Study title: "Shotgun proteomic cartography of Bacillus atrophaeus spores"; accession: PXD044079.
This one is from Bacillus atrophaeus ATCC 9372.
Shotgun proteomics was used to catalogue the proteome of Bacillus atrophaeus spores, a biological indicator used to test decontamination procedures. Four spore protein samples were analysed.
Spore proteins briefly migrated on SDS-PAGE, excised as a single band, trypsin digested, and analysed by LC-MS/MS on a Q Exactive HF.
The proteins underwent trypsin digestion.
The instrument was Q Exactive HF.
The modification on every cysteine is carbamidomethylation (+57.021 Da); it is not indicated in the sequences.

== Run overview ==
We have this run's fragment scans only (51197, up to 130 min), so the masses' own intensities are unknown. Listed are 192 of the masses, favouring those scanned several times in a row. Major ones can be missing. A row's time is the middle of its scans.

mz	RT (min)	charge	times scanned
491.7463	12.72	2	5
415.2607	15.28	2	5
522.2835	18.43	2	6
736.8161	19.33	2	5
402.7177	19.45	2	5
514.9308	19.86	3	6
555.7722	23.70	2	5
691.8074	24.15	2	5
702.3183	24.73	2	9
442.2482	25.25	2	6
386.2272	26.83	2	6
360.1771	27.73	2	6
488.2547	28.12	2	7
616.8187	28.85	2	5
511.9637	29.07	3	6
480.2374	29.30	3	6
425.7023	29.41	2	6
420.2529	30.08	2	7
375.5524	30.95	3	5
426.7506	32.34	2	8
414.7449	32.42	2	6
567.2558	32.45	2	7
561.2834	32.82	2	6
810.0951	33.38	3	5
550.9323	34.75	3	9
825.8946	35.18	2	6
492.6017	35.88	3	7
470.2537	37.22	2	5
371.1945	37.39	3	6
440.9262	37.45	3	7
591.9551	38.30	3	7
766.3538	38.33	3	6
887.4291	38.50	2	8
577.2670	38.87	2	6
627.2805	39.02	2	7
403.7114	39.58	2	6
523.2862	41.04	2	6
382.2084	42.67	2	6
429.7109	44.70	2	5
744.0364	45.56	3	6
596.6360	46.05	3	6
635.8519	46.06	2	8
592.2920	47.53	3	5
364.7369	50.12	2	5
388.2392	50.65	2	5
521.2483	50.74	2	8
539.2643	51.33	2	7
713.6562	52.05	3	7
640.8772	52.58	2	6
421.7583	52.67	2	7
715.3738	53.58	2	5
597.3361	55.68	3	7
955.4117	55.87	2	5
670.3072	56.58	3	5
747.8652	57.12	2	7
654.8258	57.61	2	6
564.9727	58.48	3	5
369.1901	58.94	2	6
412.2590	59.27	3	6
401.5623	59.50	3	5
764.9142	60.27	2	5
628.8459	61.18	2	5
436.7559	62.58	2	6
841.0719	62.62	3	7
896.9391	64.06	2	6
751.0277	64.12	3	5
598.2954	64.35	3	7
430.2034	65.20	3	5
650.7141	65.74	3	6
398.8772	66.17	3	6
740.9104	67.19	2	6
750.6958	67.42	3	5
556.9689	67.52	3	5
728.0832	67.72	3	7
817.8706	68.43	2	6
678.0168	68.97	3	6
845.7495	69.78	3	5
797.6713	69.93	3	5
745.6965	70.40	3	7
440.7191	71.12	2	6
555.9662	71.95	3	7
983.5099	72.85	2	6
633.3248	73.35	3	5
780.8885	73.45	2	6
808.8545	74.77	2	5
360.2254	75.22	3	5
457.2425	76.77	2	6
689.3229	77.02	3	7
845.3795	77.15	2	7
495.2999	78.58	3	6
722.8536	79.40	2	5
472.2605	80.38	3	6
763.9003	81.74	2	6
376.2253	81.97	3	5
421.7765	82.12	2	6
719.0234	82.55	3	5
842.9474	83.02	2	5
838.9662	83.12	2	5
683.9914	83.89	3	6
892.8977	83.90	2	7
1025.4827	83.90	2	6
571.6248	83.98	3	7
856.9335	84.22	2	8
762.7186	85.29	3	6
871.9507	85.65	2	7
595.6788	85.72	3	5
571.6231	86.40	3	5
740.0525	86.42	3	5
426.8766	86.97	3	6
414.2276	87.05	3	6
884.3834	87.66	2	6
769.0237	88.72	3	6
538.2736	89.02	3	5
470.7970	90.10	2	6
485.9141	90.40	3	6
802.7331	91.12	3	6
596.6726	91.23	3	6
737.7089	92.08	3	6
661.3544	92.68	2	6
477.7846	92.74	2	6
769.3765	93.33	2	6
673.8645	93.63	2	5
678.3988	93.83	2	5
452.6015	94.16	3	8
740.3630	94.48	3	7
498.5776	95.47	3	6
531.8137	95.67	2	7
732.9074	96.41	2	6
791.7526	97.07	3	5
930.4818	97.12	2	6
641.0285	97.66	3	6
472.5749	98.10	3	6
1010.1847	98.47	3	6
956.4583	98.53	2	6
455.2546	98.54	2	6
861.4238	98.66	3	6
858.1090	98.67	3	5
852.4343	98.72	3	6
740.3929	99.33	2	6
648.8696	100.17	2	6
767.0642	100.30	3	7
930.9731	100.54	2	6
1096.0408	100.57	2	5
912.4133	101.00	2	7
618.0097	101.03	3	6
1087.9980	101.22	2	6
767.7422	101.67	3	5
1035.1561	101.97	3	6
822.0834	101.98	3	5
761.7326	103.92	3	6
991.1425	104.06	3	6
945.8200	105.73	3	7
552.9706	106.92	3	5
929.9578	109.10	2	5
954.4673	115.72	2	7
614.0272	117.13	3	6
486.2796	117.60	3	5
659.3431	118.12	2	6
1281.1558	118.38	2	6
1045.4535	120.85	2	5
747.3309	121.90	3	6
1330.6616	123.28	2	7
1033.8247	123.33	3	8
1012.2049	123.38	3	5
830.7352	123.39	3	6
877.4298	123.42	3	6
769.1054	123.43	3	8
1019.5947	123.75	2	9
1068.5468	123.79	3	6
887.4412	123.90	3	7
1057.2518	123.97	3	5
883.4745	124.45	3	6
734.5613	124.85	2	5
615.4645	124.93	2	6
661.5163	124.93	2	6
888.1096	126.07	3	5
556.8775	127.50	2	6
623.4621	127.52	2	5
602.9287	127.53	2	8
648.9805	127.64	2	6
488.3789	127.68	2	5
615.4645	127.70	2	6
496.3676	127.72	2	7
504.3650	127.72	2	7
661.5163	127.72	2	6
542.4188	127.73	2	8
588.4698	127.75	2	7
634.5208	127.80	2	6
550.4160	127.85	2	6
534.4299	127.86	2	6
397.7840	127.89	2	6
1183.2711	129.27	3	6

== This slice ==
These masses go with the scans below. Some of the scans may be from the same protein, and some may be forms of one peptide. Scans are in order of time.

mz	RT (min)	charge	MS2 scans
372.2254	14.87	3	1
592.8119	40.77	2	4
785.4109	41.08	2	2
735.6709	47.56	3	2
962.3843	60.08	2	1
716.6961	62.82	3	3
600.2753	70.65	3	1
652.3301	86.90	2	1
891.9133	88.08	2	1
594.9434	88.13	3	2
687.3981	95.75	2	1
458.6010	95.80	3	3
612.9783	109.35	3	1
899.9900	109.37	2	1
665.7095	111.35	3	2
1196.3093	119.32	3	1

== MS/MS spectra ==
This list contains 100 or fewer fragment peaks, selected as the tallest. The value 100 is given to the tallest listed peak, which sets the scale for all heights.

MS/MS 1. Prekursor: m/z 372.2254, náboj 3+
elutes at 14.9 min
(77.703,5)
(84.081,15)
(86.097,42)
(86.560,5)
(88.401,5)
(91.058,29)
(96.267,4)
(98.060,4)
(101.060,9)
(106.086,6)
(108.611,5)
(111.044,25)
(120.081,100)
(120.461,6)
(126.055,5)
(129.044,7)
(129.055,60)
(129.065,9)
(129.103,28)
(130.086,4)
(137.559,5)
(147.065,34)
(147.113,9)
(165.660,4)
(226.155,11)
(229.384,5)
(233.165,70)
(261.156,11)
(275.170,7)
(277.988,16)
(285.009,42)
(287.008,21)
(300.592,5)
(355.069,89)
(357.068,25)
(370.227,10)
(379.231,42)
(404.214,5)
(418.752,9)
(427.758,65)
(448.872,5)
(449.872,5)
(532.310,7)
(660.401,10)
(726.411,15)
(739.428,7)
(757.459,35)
Fragment matches: y_1 +K (147.113), y_3 +AG (275.170), y_4 +E (404.214), y_5 +K (532.310), y_6 +K (660.401), y_7 +P (757.459), y_7²⁺ (379.231), y_8²⁺ +P (427.758), b_2 +FL (261.156), y_1-H2O (129.103), y_1-NH3 (130.086), y_7-H2O²⁺ (370.227), y_8-H2O²⁺ (418.752), a_2 (233.165), int AG (129.065), int PK (226.155), imm. K-NH3 (84.081), imm. L/I (86.097), imm. F (120.081)
Putative peptide: FLPPKKEAGK
Confidence: 99%
Runners-up: nothing close
From: Electron transfer flavoprotein subunit beta (BATR1942_12025, A0ABM5LZL8)

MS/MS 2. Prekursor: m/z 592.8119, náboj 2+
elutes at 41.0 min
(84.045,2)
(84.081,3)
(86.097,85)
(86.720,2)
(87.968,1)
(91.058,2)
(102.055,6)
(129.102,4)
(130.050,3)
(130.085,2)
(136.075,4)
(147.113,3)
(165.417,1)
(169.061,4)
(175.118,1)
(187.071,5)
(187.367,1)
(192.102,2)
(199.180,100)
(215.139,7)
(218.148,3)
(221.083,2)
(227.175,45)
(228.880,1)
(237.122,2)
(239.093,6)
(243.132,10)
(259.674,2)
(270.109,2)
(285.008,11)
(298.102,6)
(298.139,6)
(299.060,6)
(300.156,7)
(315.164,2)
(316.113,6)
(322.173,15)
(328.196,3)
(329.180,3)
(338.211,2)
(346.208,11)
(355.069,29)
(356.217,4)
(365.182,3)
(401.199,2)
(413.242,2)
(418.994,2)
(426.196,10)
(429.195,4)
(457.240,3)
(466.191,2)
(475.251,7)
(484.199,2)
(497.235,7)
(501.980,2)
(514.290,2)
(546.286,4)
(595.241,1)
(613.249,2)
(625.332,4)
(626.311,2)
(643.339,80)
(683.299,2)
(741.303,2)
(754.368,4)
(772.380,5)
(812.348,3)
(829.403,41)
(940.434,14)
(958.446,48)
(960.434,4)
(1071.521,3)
Fragment matches: y_1 +K (147.113), y_2 +A (218.148), y_3 +Q (346.208), y_4 +E (475.251), y_5 +A (546.286), y_6 +P (643.339), y_6²⁺ (322.173), y_7 +E (772.380), y_8 +G (829.403), y_9 +E (958.446), y_10 +L (1071.521), b_2 +LL (227.175), b_3 +E (356.217), b_4 +G (413.242), y_1-H2O (129.102), y_1-NH3 (130.085), y_3-H2O (328.196), y_3-NH3 (329.180), y_4-H2O (457.240), y_6-H2O (625.332), y_6-NH3 (626.311), y_7-H2O (754.368), y_9-H2O (940.434), a_2 (199.180), int EG-H2O (169.061), int EG (187.071), int LE-CO (215.139), int LE (243.132), int EGE-H2O (298.102), int EPA (298.139), int LEG (300.156), int EGE (316.113), int PAEQ (426.196), int LEGE (429.195), int PAEQA (497.235), imm. E-H2O (84.045), imm. K-NH3 (84.081), imm. L/I (86.097), imm. E (102.055)
Putative peptide: LLEGEPAEQAK
Confidence: 99%
Runners-up: nothing close
From: Electron transfer flavoprotein subunit beta (BATR1942_12025, A0ABM5LZL8)

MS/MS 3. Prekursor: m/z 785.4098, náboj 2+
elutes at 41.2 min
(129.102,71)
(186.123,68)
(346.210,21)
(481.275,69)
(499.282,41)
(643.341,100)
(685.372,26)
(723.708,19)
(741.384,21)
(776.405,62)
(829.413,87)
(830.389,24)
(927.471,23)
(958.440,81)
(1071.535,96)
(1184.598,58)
Against scan 2, the neutral mass is about 385.20 Da heavier. Recurring here: that scan's y_3, y_6, y_8, y_9 and y_10.
Fragment matches: y_3 +QAK (346.210), y_6 +PAE (643.341), y_8 +GE (829.413), y_9 +E (958.440), y_10 +L (1071.535), y_11 +L (1184.598), y_13²⁺ +GK (685.372), b_5 (499.282), b_9 (927.471), y_1-H2O (129.102), b_5-H2O (481.275), p-H2O²⁺ (776.405), int GK (186.123)
Putative peptide: EAGKLLEGEPAEQAK
Confidence: 99%
Runners-up: nothing close
From: Electron transfer flavoprotein subunit beta (BATR1942_12025, A0ABM5LZL8)

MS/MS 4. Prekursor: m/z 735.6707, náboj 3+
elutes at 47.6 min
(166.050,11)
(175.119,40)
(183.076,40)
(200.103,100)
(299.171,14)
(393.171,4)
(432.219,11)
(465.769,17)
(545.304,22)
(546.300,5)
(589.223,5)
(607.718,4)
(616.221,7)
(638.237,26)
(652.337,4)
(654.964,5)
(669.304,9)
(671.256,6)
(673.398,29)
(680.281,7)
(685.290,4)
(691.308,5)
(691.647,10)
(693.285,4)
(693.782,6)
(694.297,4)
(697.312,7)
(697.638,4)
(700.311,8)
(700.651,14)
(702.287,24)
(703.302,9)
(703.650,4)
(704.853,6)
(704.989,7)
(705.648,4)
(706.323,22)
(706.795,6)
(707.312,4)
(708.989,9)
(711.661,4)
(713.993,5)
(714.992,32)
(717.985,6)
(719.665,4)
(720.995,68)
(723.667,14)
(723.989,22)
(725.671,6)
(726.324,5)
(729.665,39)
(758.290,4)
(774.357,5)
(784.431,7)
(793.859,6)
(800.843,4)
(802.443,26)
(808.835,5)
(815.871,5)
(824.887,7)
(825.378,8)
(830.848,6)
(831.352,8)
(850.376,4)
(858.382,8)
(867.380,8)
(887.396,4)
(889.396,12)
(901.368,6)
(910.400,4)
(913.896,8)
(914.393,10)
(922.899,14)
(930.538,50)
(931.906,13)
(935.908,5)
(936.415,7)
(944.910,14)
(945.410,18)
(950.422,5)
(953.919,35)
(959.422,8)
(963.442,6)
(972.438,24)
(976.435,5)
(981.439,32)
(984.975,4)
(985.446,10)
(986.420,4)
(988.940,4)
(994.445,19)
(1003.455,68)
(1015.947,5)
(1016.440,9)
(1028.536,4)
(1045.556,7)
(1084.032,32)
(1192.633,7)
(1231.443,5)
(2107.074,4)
Fragment matches: none made
Putative peptide: unidentified

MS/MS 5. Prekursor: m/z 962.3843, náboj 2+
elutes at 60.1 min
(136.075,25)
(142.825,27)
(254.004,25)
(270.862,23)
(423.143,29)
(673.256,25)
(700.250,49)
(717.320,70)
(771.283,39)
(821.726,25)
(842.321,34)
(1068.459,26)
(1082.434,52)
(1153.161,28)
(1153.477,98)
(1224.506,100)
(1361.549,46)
Fragment matches: y_5 (717.320), y_8 +SYD (1082.434), y_9 +A (1153.477), y_10 +A (1224.506), y_11 +H (1361.549), b_6 (700.250), b_7 +A (771.283), b_8 +A (842.321), imm. Y (136.075)
Putative peptide: GVCDMHAASYDYSYER
Confidence: 90%
Runners-up: nothing close
From: Amidohydrolase (BATR1942_02665, A0ABN3Z694)

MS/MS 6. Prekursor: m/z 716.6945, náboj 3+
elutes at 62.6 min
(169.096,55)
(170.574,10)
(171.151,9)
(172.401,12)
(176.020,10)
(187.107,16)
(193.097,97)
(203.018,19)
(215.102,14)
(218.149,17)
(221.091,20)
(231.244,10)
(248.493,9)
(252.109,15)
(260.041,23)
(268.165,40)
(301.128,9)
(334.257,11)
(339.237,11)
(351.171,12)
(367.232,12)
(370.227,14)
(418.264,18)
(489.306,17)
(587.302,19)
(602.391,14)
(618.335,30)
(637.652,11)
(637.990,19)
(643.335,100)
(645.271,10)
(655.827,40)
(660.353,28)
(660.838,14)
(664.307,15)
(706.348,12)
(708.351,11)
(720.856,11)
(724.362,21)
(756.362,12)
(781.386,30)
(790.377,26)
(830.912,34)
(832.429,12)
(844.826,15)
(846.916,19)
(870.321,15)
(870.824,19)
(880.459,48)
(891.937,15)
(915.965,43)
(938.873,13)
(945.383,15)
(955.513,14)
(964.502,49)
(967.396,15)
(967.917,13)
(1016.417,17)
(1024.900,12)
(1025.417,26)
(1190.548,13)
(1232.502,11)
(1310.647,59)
Fragment matches: y_2 +AK (218.149), y_4 +SI (418.264), y_5 +A (489.306), y_6 +L (602.391), y_7²⁺ +H (370.227), y_9 +TD (955.513), y_12 +PEE (1310.647), y_12²⁺ (655.827), y_13²⁺ +H (724.362), y_14²⁺ +N (781.386), y_15²⁺ +V (830.912), y_16²⁺ +V (880.459), y_17²⁺ +A (915.965), y_18²⁺ +P (964.502), y_18³⁺ (643.335), b_2 +GY (221.091), a_2 (193.097), int PAV (268.165), int PAVV (367.232), int PAVVNH (618.335)
Putative peptide: GYPAVVNHPEETDHLASIAK
Confidence: 99%
Runners-up: nothing close
From: Amidohydrolase (BATR1942_02665, A0ABN3Z694)

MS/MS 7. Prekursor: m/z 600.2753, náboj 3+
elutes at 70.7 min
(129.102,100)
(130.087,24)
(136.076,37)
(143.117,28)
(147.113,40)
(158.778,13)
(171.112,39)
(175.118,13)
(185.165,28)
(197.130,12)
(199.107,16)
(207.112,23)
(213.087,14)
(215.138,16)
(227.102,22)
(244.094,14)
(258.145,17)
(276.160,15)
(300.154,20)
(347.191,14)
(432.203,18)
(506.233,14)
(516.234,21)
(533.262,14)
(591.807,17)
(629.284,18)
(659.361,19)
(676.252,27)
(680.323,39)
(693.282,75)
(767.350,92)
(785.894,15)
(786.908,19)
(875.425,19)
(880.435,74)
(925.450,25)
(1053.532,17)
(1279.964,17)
Fragment matches: y_1 +K (147.113), y_2 +E (276.160), y_4 +QE (533.262), y_5 +F (680.323), y_6 +S (767.350), y_7 +L (880.435), b_3 +FFH (432.203), b_5 +M[Oxidation]N (693.282), y_1-H2O (129.102), y_1-NH3 (130.087), y_2-H2O (258.145), y_4-NH3 (516.234), b_5-CH4SO (629.284), b_5-NH3 (676.252), int PE-CO (199.107), int PE (227.102)
Putative peptide: FFHM[Oxidation]NPELSFQEEK
Confidence: 99%
Runners-up: nothing close
From: Amidohydrolase (BATR1942_02665, A0ABN3Z694)

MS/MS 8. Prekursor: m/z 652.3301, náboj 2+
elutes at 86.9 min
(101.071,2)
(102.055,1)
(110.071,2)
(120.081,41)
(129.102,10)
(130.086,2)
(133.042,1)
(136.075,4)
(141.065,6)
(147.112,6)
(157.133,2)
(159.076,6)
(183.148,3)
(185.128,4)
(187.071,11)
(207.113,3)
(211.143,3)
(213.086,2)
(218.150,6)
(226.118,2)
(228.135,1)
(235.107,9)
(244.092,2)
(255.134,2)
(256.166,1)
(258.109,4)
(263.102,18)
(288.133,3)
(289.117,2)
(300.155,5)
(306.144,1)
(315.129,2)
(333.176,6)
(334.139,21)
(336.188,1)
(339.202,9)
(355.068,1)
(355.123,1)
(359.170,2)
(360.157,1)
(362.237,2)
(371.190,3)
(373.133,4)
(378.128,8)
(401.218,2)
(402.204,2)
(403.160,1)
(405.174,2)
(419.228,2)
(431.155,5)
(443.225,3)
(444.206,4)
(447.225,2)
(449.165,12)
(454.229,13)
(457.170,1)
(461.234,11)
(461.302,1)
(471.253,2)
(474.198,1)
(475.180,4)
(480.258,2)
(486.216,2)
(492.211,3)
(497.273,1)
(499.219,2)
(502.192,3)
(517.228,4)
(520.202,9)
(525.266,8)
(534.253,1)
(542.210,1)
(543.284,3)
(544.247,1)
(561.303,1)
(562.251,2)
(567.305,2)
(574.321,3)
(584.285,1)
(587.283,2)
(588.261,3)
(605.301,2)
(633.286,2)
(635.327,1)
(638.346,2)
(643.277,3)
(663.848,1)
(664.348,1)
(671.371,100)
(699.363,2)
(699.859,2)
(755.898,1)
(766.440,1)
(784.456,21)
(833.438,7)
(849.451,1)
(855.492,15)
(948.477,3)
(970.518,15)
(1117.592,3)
Fragment matches: y_1 +K (147.112), y_2 +A (218.150), y_3 +D (333.176), y_4 +Q (461.234), y_5 +I (574.321), y_6 +P (671.371), y_6²⁺ (336.188), y_7 +L (784.456), y_8 +A (855.492), y_9 +D (970.518), y_10 +F (1117.592), b_2 +AD (187.071), b_3 +F (334.139), b_4 +D (449.165), b_5 +A (520.202), b_6 +L (633.286), y_1-H2O (129.102), y_1-NH3 (130.086), y_4-H2O (443.225), y_4-NH3 (444.206), y_7-H2O (766.440), b_4-H2O (431.155), b_5-H2O (502.192), a_2 (159.076), a_3 (306.144), a_5 (492.211), int AL-CO (157.133), int LP-CO (183.148), int AL (185.128), int LP (211.143), int DF-CO (235.107), int QD (244.092), int DF (263.102), int DAL (300.155), int QDA (315.129), int PIQ (339.202), int DFD (378.128), int FDAL (447.225), int PIQD (454.229), int PIQDA (525.266), imm. Q (101.071), imm. F (120.081)
Putative peptide: ADFDALPIQDAK
Confidence: 99%
Runners-up: nothing close
From: Amidohydrolase (BATR1942_02665, A0ABN3Z694)

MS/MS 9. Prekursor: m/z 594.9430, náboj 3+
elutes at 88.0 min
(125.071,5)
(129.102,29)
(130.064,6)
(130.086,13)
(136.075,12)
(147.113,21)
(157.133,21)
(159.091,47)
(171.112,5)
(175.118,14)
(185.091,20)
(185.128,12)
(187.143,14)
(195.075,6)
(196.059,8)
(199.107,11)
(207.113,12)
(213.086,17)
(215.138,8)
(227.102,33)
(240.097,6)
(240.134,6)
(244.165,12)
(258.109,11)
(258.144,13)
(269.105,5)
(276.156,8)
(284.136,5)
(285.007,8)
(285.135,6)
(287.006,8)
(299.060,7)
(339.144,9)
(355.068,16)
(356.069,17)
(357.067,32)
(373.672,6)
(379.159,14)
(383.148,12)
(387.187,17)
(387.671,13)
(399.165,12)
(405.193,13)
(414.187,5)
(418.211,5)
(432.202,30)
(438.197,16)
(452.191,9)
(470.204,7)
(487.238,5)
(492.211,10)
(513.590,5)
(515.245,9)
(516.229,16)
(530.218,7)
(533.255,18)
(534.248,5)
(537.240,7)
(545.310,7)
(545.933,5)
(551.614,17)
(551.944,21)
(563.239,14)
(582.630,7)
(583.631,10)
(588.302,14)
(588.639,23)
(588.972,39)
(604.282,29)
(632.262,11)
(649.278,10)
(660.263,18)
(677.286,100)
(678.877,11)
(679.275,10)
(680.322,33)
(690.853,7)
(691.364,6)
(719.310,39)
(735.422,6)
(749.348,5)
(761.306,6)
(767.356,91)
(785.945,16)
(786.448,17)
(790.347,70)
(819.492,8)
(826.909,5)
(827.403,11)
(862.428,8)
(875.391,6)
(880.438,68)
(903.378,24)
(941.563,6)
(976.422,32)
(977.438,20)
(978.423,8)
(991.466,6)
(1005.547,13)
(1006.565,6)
Relative to scan 7, this peptide measures about 16.00 Da lighter. Recurring here: scan 7's b_3, y_1, y_2, y_4, y_5, y_6 and y_7. Shifted by that mass: that scan's b_5 to 677.286.
Fragment matches: y_1 +K (147.113), y_2 +E (276.156), y_3 +E (405.193), y_4 +Q (533.255), y_5 +F (680.322), y_6 +S (767.356), y_7 +L (880.438), b_3 +FFH (432.202), b_4 +M (563.239), b_5 +N (677.286), b_5²⁺ (339.144), b_6²⁺ +P (387.671), b_7 +E (903.378), b_7²⁺ (452.191), y_1-H2O (129.102), y_1-NH3 (130.086), y_2-H2O (258.144), y_3-H2O (387.187), y_4-H2O (515.245), y_4-NH3 (516.229), y_6-H2O (749.348), y_7-H2O (862.428), y_8-H2O (991.466), b_3-H2O (414.187), b_5-NH3 (660.263), b_6-NH3²⁺ (379.159), int HMN (383.148), int SFQE (492.211), int FHMN (530.218)
Putative peptide: FFHMNPELSFQEEK
Confidence: 99%
Runners-up: nothing close
From: Amidohydrolase (BATR1942_02665, A0ABN3Z694)

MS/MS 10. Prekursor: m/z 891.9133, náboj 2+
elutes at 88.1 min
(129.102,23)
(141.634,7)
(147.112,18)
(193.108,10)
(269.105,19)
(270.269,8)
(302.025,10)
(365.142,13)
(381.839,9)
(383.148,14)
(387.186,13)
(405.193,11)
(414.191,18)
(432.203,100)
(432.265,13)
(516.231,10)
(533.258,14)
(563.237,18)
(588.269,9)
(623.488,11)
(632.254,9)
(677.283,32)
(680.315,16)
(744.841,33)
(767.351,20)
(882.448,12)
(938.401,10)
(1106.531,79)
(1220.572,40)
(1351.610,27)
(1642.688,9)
The same neutral mass as scan 9, at another charge and at about the same time. Recurring here: scan 9's b_3, b_4, b_5, y_1, y_3, y_4, y_5 and y_6.
Fragment matches: y_1 +K (147.112), y_3 +EE (405.193), y_4 +Q (533.258), y_5 +F (680.315), y_6 +S (767.351), y_9 +PEL (1106.531), y_10 +N (1220.572), y_11 +M (1351.610), y_12²⁺ +H (744.841), b_3 +FFH (432.203), b_4 +M (563.237), b_5 +N (677.283), y_1-H2O (129.102), y_3-H2O (387.186), y_4-NH3 (516.231), b_3-H2O (414.191), int HM (269.105), int HMN (383.148)
Putative peptide: FFHMNPELSFQEEK
Confidence: 99%
Runners-up: nothing close
From: Amidohydrolase (BATR1942_02665, A0ABN3Z694)

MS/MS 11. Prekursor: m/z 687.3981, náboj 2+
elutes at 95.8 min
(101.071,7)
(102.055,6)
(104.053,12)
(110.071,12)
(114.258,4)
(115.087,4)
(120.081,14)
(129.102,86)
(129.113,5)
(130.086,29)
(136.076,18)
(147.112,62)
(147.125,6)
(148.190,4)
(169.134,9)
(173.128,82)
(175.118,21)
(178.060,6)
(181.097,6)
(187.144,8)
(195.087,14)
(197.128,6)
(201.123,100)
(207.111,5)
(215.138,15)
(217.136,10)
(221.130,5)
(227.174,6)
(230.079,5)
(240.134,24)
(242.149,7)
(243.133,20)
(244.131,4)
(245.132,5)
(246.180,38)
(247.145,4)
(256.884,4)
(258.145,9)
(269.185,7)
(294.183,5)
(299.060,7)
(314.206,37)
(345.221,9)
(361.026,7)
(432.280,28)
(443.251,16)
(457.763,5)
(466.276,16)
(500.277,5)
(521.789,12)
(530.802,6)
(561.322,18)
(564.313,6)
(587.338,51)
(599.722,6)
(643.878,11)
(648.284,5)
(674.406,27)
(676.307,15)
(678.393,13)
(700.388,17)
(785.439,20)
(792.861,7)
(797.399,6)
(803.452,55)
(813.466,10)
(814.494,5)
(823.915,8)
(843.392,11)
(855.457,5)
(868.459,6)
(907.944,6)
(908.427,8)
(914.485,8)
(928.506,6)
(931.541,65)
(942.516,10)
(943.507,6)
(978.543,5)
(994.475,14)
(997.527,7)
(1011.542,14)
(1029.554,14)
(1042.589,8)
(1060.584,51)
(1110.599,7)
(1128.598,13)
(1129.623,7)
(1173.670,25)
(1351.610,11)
Fragment matches: y_1 +K (147.112), y_2 +V (246.180), y_4 +SV (432.280), y_5 +E (561.322), y_6 +I (674.406), y_7 +E (803.452), y_8 +K (931.541), y_8²⁺ (466.276), y_9 +E (1060.584), y_9²⁺ (530.802), y_10 +L (1173.670), y_10²⁺ (587.338), y_11²⁺ +L (643.878), b_2 +SL (201.123), b_3 +L (314.206), b_4 +E (443.251), b_6 +KE (700.388), b_7 +I (813.466), b_8 +E (942.516), b_9 +S (1029.554), b_10 +V (1128.598), y_1-H2O (129.102), y_1-NH3 (130.086), y_7-H2O (785.439), y_8-NH3²⁺ (457.763), y_9-H2O (1042.589), y_9-H2O²⁺ (521.789), b_9-H2O (1011.542), b_10-H2O (1110.599), a_2 (173.128), p-H2O²⁺ (678.393), int LE-CO (215.138), int LL (227.174), int EK-H2O (240.134), int LE (243.133), int EK (258.145), imm. E (102.055)
Putative peptide: SLLEKEIESVVK
Confidence: 99%
Runners-up: nothing close
From: Amidohydrolase (BATR1942_02665, A0ABN3Z694)

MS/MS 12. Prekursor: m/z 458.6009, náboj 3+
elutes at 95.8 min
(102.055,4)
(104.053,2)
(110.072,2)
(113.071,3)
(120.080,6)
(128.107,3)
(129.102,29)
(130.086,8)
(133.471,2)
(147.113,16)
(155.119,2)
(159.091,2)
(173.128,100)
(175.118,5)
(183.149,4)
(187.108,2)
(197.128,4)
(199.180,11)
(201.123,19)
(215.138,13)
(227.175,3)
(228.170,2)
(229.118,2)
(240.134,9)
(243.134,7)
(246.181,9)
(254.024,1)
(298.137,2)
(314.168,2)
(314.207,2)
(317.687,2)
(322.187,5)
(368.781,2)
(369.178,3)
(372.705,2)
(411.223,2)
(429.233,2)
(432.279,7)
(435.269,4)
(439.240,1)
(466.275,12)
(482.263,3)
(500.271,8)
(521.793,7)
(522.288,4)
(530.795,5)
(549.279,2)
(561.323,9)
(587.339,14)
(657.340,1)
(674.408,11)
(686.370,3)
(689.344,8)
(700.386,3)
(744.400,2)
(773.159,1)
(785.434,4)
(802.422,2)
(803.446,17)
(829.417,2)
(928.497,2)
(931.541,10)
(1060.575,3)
Same neutral mass as scan 11, at another charge and at about the same time. Recurring here: that scan's y_4, y_5, y_6, y_7, y_8, y_8²⁺, y_9²⁺ and y_10²⁺.
Fragment matches: y_1 +K (147.113), y_2 +V (246.181), y_3²⁺ +V (173.128), y_4 +S (432.279), y_5 +E (561.323), y_6 +I (674.408), y_7 +E (803.446), y_8 +K (931.541), y_8²⁺ (466.275), y_9²⁺ +E (530.795), y_10²⁺ +L (587.339), b_2 +SL (201.123), b_3 +L (314.207), b_6 +EKE (700.386), y_1-H2O (129.102), y_1-NH3 (130.086), y_2-H2O (228.170), y_7-H2O (785.434), y_9-H2O²⁺ (521.793), y_9-NH3²⁺ (522.288), int SV (187.108), int LL-CO (199.180), int LE-CO (215.138), int LL (227.175), int LE (243.134), int IESV (429.233), int LEKE (500.271), imm. E (102.055)
Putative peptide: SLLEKEIESVVK
Confidence: 99%
Runners-up: nothing close
From: Amidohydrolase (BATR1942_02665, A0ABN3Z694)

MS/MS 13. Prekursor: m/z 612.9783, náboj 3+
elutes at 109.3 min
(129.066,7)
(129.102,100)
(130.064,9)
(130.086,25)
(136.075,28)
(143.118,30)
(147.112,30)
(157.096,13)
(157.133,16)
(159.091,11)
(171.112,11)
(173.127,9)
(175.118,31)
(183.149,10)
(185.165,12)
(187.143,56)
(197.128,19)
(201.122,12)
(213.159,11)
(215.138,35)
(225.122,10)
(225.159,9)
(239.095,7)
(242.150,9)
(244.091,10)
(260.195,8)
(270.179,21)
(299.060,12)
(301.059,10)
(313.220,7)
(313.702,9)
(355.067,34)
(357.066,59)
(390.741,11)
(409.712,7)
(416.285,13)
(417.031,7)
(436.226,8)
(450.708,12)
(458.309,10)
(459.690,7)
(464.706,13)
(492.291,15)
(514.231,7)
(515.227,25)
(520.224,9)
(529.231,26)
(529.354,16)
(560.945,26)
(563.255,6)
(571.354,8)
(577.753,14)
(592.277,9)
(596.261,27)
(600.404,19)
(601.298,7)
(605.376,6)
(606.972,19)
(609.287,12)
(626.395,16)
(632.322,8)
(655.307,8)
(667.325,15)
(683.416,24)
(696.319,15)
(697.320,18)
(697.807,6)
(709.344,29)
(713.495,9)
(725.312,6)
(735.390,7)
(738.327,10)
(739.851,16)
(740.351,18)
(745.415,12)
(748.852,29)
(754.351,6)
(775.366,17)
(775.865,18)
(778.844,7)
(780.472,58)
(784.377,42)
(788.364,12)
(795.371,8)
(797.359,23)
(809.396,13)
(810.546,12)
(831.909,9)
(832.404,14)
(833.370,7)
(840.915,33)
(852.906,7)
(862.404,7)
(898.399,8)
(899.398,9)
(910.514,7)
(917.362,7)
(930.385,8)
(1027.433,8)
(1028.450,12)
Fragment matches: y_1 +R (175.118), y_4 +VAL (458.309), y_5 +A (529.354), y_6 +P (626.395), y_6²⁺ (313.702), y_7 +G (683.416), y_8 +P (780.472), y_8²⁺ (390.741), y_13²⁺ (667.325), y_14²⁺ +Y (748.852), y_15²⁺ +A (784.377), y_16²⁺ +L (840.915), y_16³⁺ (560.945), b_2 +GV (157.096), b_3 +L (270.179), y_14-H2O²⁺ (739.851), y_14-NH3²⁺ (740.351), y_15-H2O²⁺ (775.366), y_15-NH3²⁺ (775.865), y_16-H2O²⁺ (831.909), y_16-NH3²⁺ (832.404), a_2 (129.102), p-H2O³⁺ (606.972), int AVA (242.150), imm. Y (136.075)
Putative peptide: GVLAYIEGSEPGPAVALR and a calcium ion in place of two protons (+37.947 Da), position not fixed by the fragments
Confidence: 90%
Runners-up: nothing close
From: Amidohydrolase (BATR1942_02665, A0ABN3Z694)

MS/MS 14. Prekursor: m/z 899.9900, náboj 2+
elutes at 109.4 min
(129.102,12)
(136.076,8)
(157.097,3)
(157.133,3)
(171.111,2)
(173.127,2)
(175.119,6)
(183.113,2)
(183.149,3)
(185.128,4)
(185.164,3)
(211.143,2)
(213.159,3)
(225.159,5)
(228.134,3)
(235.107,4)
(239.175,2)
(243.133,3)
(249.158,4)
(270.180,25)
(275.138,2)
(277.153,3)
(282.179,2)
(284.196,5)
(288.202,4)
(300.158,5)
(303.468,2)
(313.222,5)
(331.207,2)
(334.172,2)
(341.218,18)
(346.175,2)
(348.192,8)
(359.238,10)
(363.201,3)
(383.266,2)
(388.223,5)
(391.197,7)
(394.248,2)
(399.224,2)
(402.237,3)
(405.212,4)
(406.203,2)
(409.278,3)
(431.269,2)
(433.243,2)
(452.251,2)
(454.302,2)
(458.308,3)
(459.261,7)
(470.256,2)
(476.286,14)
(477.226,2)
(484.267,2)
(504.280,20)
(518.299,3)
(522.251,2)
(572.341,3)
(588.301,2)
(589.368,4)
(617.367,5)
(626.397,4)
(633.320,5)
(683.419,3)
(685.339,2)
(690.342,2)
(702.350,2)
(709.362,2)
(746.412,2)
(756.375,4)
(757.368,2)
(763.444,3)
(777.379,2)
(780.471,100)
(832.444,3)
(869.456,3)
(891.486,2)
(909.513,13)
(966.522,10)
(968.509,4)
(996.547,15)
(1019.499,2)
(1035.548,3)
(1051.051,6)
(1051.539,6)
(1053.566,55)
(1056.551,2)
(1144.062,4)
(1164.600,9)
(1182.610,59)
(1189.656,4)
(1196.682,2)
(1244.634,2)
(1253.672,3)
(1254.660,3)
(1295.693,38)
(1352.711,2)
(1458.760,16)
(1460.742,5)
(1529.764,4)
Compared with scan 13, the neutral mass is about 37.95 Da lighter. Recurring here: scan 13's b_2, b_3, y_1, y_4, y_6, y_7 and y_8.
Fragment matches: y_1 +R (175.119), y_2 +L (288.202), y_3 +A (359.238), y_4 +V (458.308), y_6 +PA (626.397), y_7 +G (683.419), y_8 +P (780.471), y_9 +E (909.513), y_10 +S (996.547), y_11 +G (1053.566), y_12 +E (1182.610), y_13 +I (1295.693), y_14 +Y (1458.760), b_2 +GV (157.097), b_3 +L (270.180), b_4 +A (341.218), b_5 +Y (504.280), b_6 +I (617.367), b_7 +E (746.412), b_10 +GSE (1019.499), y_8-NH3 (763.444), y_11-H2O (1035.548), y_12-H2O (1164.600), a_2 (129.102), a_4 (313.222), a_5 (476.286), a_6 (589.368), int LA-CO (157.133), int AV (171.111), int LA (185.128), int VL-CO (185.164), int VL (213.159), int AY (235.107), int IE (243.133), int YI-CO (249.158), int YI (277.153), int VLA (284.196), int IEG (300.158), int LAY (348.192), imm. Y (136.076)
Putative peptide: GVLAYIEGSEPGPAVALR
Confidence: 99%
Runners-up: nothing close
From: Amidohydrolase (BATR1942_02665, A0ABN3Z694)

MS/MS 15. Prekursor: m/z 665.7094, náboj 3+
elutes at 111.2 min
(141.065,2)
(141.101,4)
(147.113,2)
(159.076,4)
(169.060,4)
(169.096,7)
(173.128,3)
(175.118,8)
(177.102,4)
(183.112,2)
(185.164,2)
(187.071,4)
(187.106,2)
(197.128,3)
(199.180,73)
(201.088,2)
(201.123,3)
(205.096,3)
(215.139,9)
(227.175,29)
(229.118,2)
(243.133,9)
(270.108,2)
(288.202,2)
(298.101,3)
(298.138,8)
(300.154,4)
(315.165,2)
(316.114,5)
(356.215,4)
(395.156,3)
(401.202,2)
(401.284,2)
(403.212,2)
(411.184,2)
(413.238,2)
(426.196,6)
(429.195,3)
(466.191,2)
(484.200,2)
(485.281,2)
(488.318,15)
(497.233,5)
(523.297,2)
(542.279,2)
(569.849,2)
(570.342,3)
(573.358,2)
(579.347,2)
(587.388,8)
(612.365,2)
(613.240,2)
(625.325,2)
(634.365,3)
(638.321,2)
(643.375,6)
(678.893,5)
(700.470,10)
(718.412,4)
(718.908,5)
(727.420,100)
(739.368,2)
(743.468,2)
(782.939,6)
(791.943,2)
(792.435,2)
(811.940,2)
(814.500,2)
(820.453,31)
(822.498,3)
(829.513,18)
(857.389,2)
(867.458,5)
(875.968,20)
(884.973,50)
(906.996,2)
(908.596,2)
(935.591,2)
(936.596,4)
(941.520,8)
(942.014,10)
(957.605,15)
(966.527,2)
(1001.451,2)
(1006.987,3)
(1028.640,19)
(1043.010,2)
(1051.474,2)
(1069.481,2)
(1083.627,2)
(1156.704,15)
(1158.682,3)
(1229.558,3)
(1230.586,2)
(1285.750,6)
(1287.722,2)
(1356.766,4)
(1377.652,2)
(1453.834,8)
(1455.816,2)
Against scan 2, the neutral mass is about 810.50 Da heavier. The peaks in common include that scan's b_2, b_3 and b_4. Shifted by that mass: scan 2's y_1 to 957.605 (y_8 here), y_2 to 1028.640 (y_9 here), y_3 to 1156.704 (y_10 here), y_4 to 1285.750 (y_11 here), y_6 to 1453.834 (y_13 here).
Fragment matches: y_1 +R (175.118), y_2 +L (288.202), y_3 +L (401.284), y_4 +S (488.318), y_5 +V (587.388), y_6 +L (700.470), y_7 +E (829.513), y_8 +K (957.605), y_9 +A (1028.640), y_10 +Q (1156.704), y_11 +E (1285.750), y_11²⁺ (643.375), y_12²⁺ +A (678.893), y_13 +P (1453.834), y_13²⁺ (727.420), y_14²⁺ +E (791.943), y_15²⁺ +G (820.453), y_16²⁺ +E (884.973), y_17²⁺ +L (941.520), b_2 +LL (227.175), b_3 +E (356.215), b_4 +G (413.238), b_5 +E (542.279), y_10-H2O²⁺ (569.849), y_10-NH3²⁺ (570.342), y_11-H2O²⁺ (634.365), y_13-H2O²⁺ (718.412), y_13-NH3²⁺ (718.908), y_14-H2O²⁺ (782.939), y_15-NH3²⁺ (811.940), y_16-H2O²⁺ (875.968), a_2 (199.180), int PA-CO (141.101), int EG-CO (159.076), int EG-H2O (169.060), int PA (169.096), int SL-CO (173.128), int SL-H2O (183.112), int EG (187.071), int VS (187.106), int AE (201.088), int SL (201.123), int LE-CO (215.139), int LE (243.133), int EGE-H2O (298.101), int EPA (298.138), int LEG (300.154), int EGE (316.114), int PAEQ (426.196), int LEGE (429.195), int PAEQA (497.233), int PAEQAK (625.325), y_17²⁺+i (942.014)
Putative peptide: LLEGEPAEQAKELVSLLR
Confidence: 99%
Runners-up: nothing close
From: Electron transfer flavoprotein subunit beta (BATR1942_12025, A0ABM5LZL8)

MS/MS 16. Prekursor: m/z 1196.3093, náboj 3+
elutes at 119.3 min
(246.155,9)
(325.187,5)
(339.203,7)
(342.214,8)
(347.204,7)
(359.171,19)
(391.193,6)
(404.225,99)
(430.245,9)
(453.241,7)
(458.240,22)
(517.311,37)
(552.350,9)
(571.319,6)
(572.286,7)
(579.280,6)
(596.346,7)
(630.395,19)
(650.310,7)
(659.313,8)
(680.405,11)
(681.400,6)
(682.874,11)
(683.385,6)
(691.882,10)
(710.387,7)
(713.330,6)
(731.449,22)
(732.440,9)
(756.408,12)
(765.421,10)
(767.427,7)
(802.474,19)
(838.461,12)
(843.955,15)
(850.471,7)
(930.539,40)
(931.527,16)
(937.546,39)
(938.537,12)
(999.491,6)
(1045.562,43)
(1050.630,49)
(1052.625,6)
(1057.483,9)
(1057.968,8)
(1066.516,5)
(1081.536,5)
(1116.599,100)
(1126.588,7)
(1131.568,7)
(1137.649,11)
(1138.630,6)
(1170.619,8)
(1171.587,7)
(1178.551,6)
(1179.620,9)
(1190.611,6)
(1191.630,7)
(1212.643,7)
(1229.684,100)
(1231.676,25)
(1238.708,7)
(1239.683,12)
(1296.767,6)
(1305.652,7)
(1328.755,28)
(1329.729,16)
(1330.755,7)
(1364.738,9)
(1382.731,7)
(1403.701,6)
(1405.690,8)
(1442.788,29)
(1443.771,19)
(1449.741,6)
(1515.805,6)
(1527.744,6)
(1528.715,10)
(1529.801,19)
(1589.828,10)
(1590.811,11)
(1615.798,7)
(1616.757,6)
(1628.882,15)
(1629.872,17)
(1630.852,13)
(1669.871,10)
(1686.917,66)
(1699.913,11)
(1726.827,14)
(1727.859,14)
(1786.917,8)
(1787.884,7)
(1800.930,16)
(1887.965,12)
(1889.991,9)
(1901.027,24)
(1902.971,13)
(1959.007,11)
Fragment matches: y_2 +AR (246.155), y_3 +T (347.204), y_4 +G (404.225), y_5 +I (517.311), y_6 +L (630.395), y_7 +T (731.449), y_8 +A (802.474), y_9 +Q (930.539), y_10 +D (1045.562), y_11 +A (1116.599), y_12 +I (1229.684), y_13 +V (1328.755), y_14 +N (1442.788), y_16 +PF (1686.917), y_16²⁺ (843.955), y_17 +N (1800.930), y_18 +S (1887.965), y_19 +A (1959.007), b_3 +KVN (342.214), b_5 +PI (552.350), b_6 +Q (680.405), b_7 +S (767.427), b_9 +AV (937.546), b_10 +I (1050.630), b_11 +S (1137.649), b_12 +T (1238.708), b_14²⁺ +GS (691.882), b_15²⁺ +F (765.421), b_16 +V (1628.882), b_17 +A (1699.913), b_17²⁺ (850.471), b_19 +SN (1901.027), b_23²⁺ (1179.620), y_12-NH3 (1212.643), y_16-NH3 (1669.871), b_3-NH3 (325.187), b_14-H2O (1364.738), b_14-H2O²⁺ (682.874), b_14-NH3²⁺ (683.385), b_15-H2O²⁺ (756.408), b_23-H2O²⁺ (1170.619), int PIQ (339.203), int NPF (359.171), int NPIQ (453.241), int PFNV (458.240), int PFNVI (571.319), b_16+i (1629.872)
Putative peptide: KVNPIQSAVISTGSFVASNPFNVIADQATLIGTAR
Confidence: 99%
Runners-up: nothing close
From: Amidohydrolase (BATR1942_02665, A0ABN3Z694)

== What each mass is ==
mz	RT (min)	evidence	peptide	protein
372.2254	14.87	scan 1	FLPPKKEAGK	Electron transfer flavoprotein subunit beta (A0ABM5LZL8)
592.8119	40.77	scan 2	LLEGEPAEQAK	Electron transfer flavoprotein subunit beta (A0ABM5LZL8)
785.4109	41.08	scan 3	EAGKLLEGEPAEQAK	Electron transfer flavoprotein subunit beta (A0ABM5LZL8)
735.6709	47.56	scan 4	unknown	-
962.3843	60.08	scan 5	GVCDMHAASYDYSYER	Amidohydrolase (A0ABN3Z694)
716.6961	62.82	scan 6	GYPAVVNHPEETDHLASIAK	Amidohydrolase (A0ABN3Z694)
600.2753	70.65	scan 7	FFHM[Oxidation]NPELSFQEEK	Amidohydrolase (A0ABN3Z694)
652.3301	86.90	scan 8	ADFDALPIQDAK	Amidohydrolase (A0ABN3Z694)
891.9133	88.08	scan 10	FFHMNPELSFQEEK	Amidohydrolase (A0ABN3Z694)
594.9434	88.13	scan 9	FFHMNPELSFQEEK	Amidohydrolase (A0ABN3Z694)
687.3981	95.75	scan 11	SLLEKEIESVVK	Amidohydrolase (A0ABN3Z694)
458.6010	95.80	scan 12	SLLEKEIESVVK	Amidohydrolase (A0ABN3Z694)
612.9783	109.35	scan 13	GVLAYIEGSEPGPAVALR with a calcium ion in place of two protons (+37.947 Da); the site is not settled	Amidohydrolase (A0ABN3Z694)
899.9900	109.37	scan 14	GVLAYIEGSEPGPAVALR	Amidohydrolase (A0ABN3Z694)
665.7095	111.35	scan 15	LLEGEPAEQAKELVSLLR	Electron transfer flavoprotein subunit beta (A0ABM5LZL8)
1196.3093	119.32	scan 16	KVNPIQSAVISTGSFVASNPFNVIADQATLIGTAR	Amidohydrolase (A0ABN3Z694)

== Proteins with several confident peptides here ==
- Scans 1, 2, 3 and 15: 4 peptides of Electron transfer flavoprotein subunit beta (BATR1942_12025, A0ABM5LZL8). These scans cover residues 224-251 of its 257 residues.
- Scans 5, 6, 7, 8, 9, 10, 11, 12, 13, 14 and 16: 7 peptides of Amidohydrolase (BATR1942_02665, A0ABN3Z694). These scans cover residues 27-40, 64-93, 231-265 and 273-320 of its 396 residues.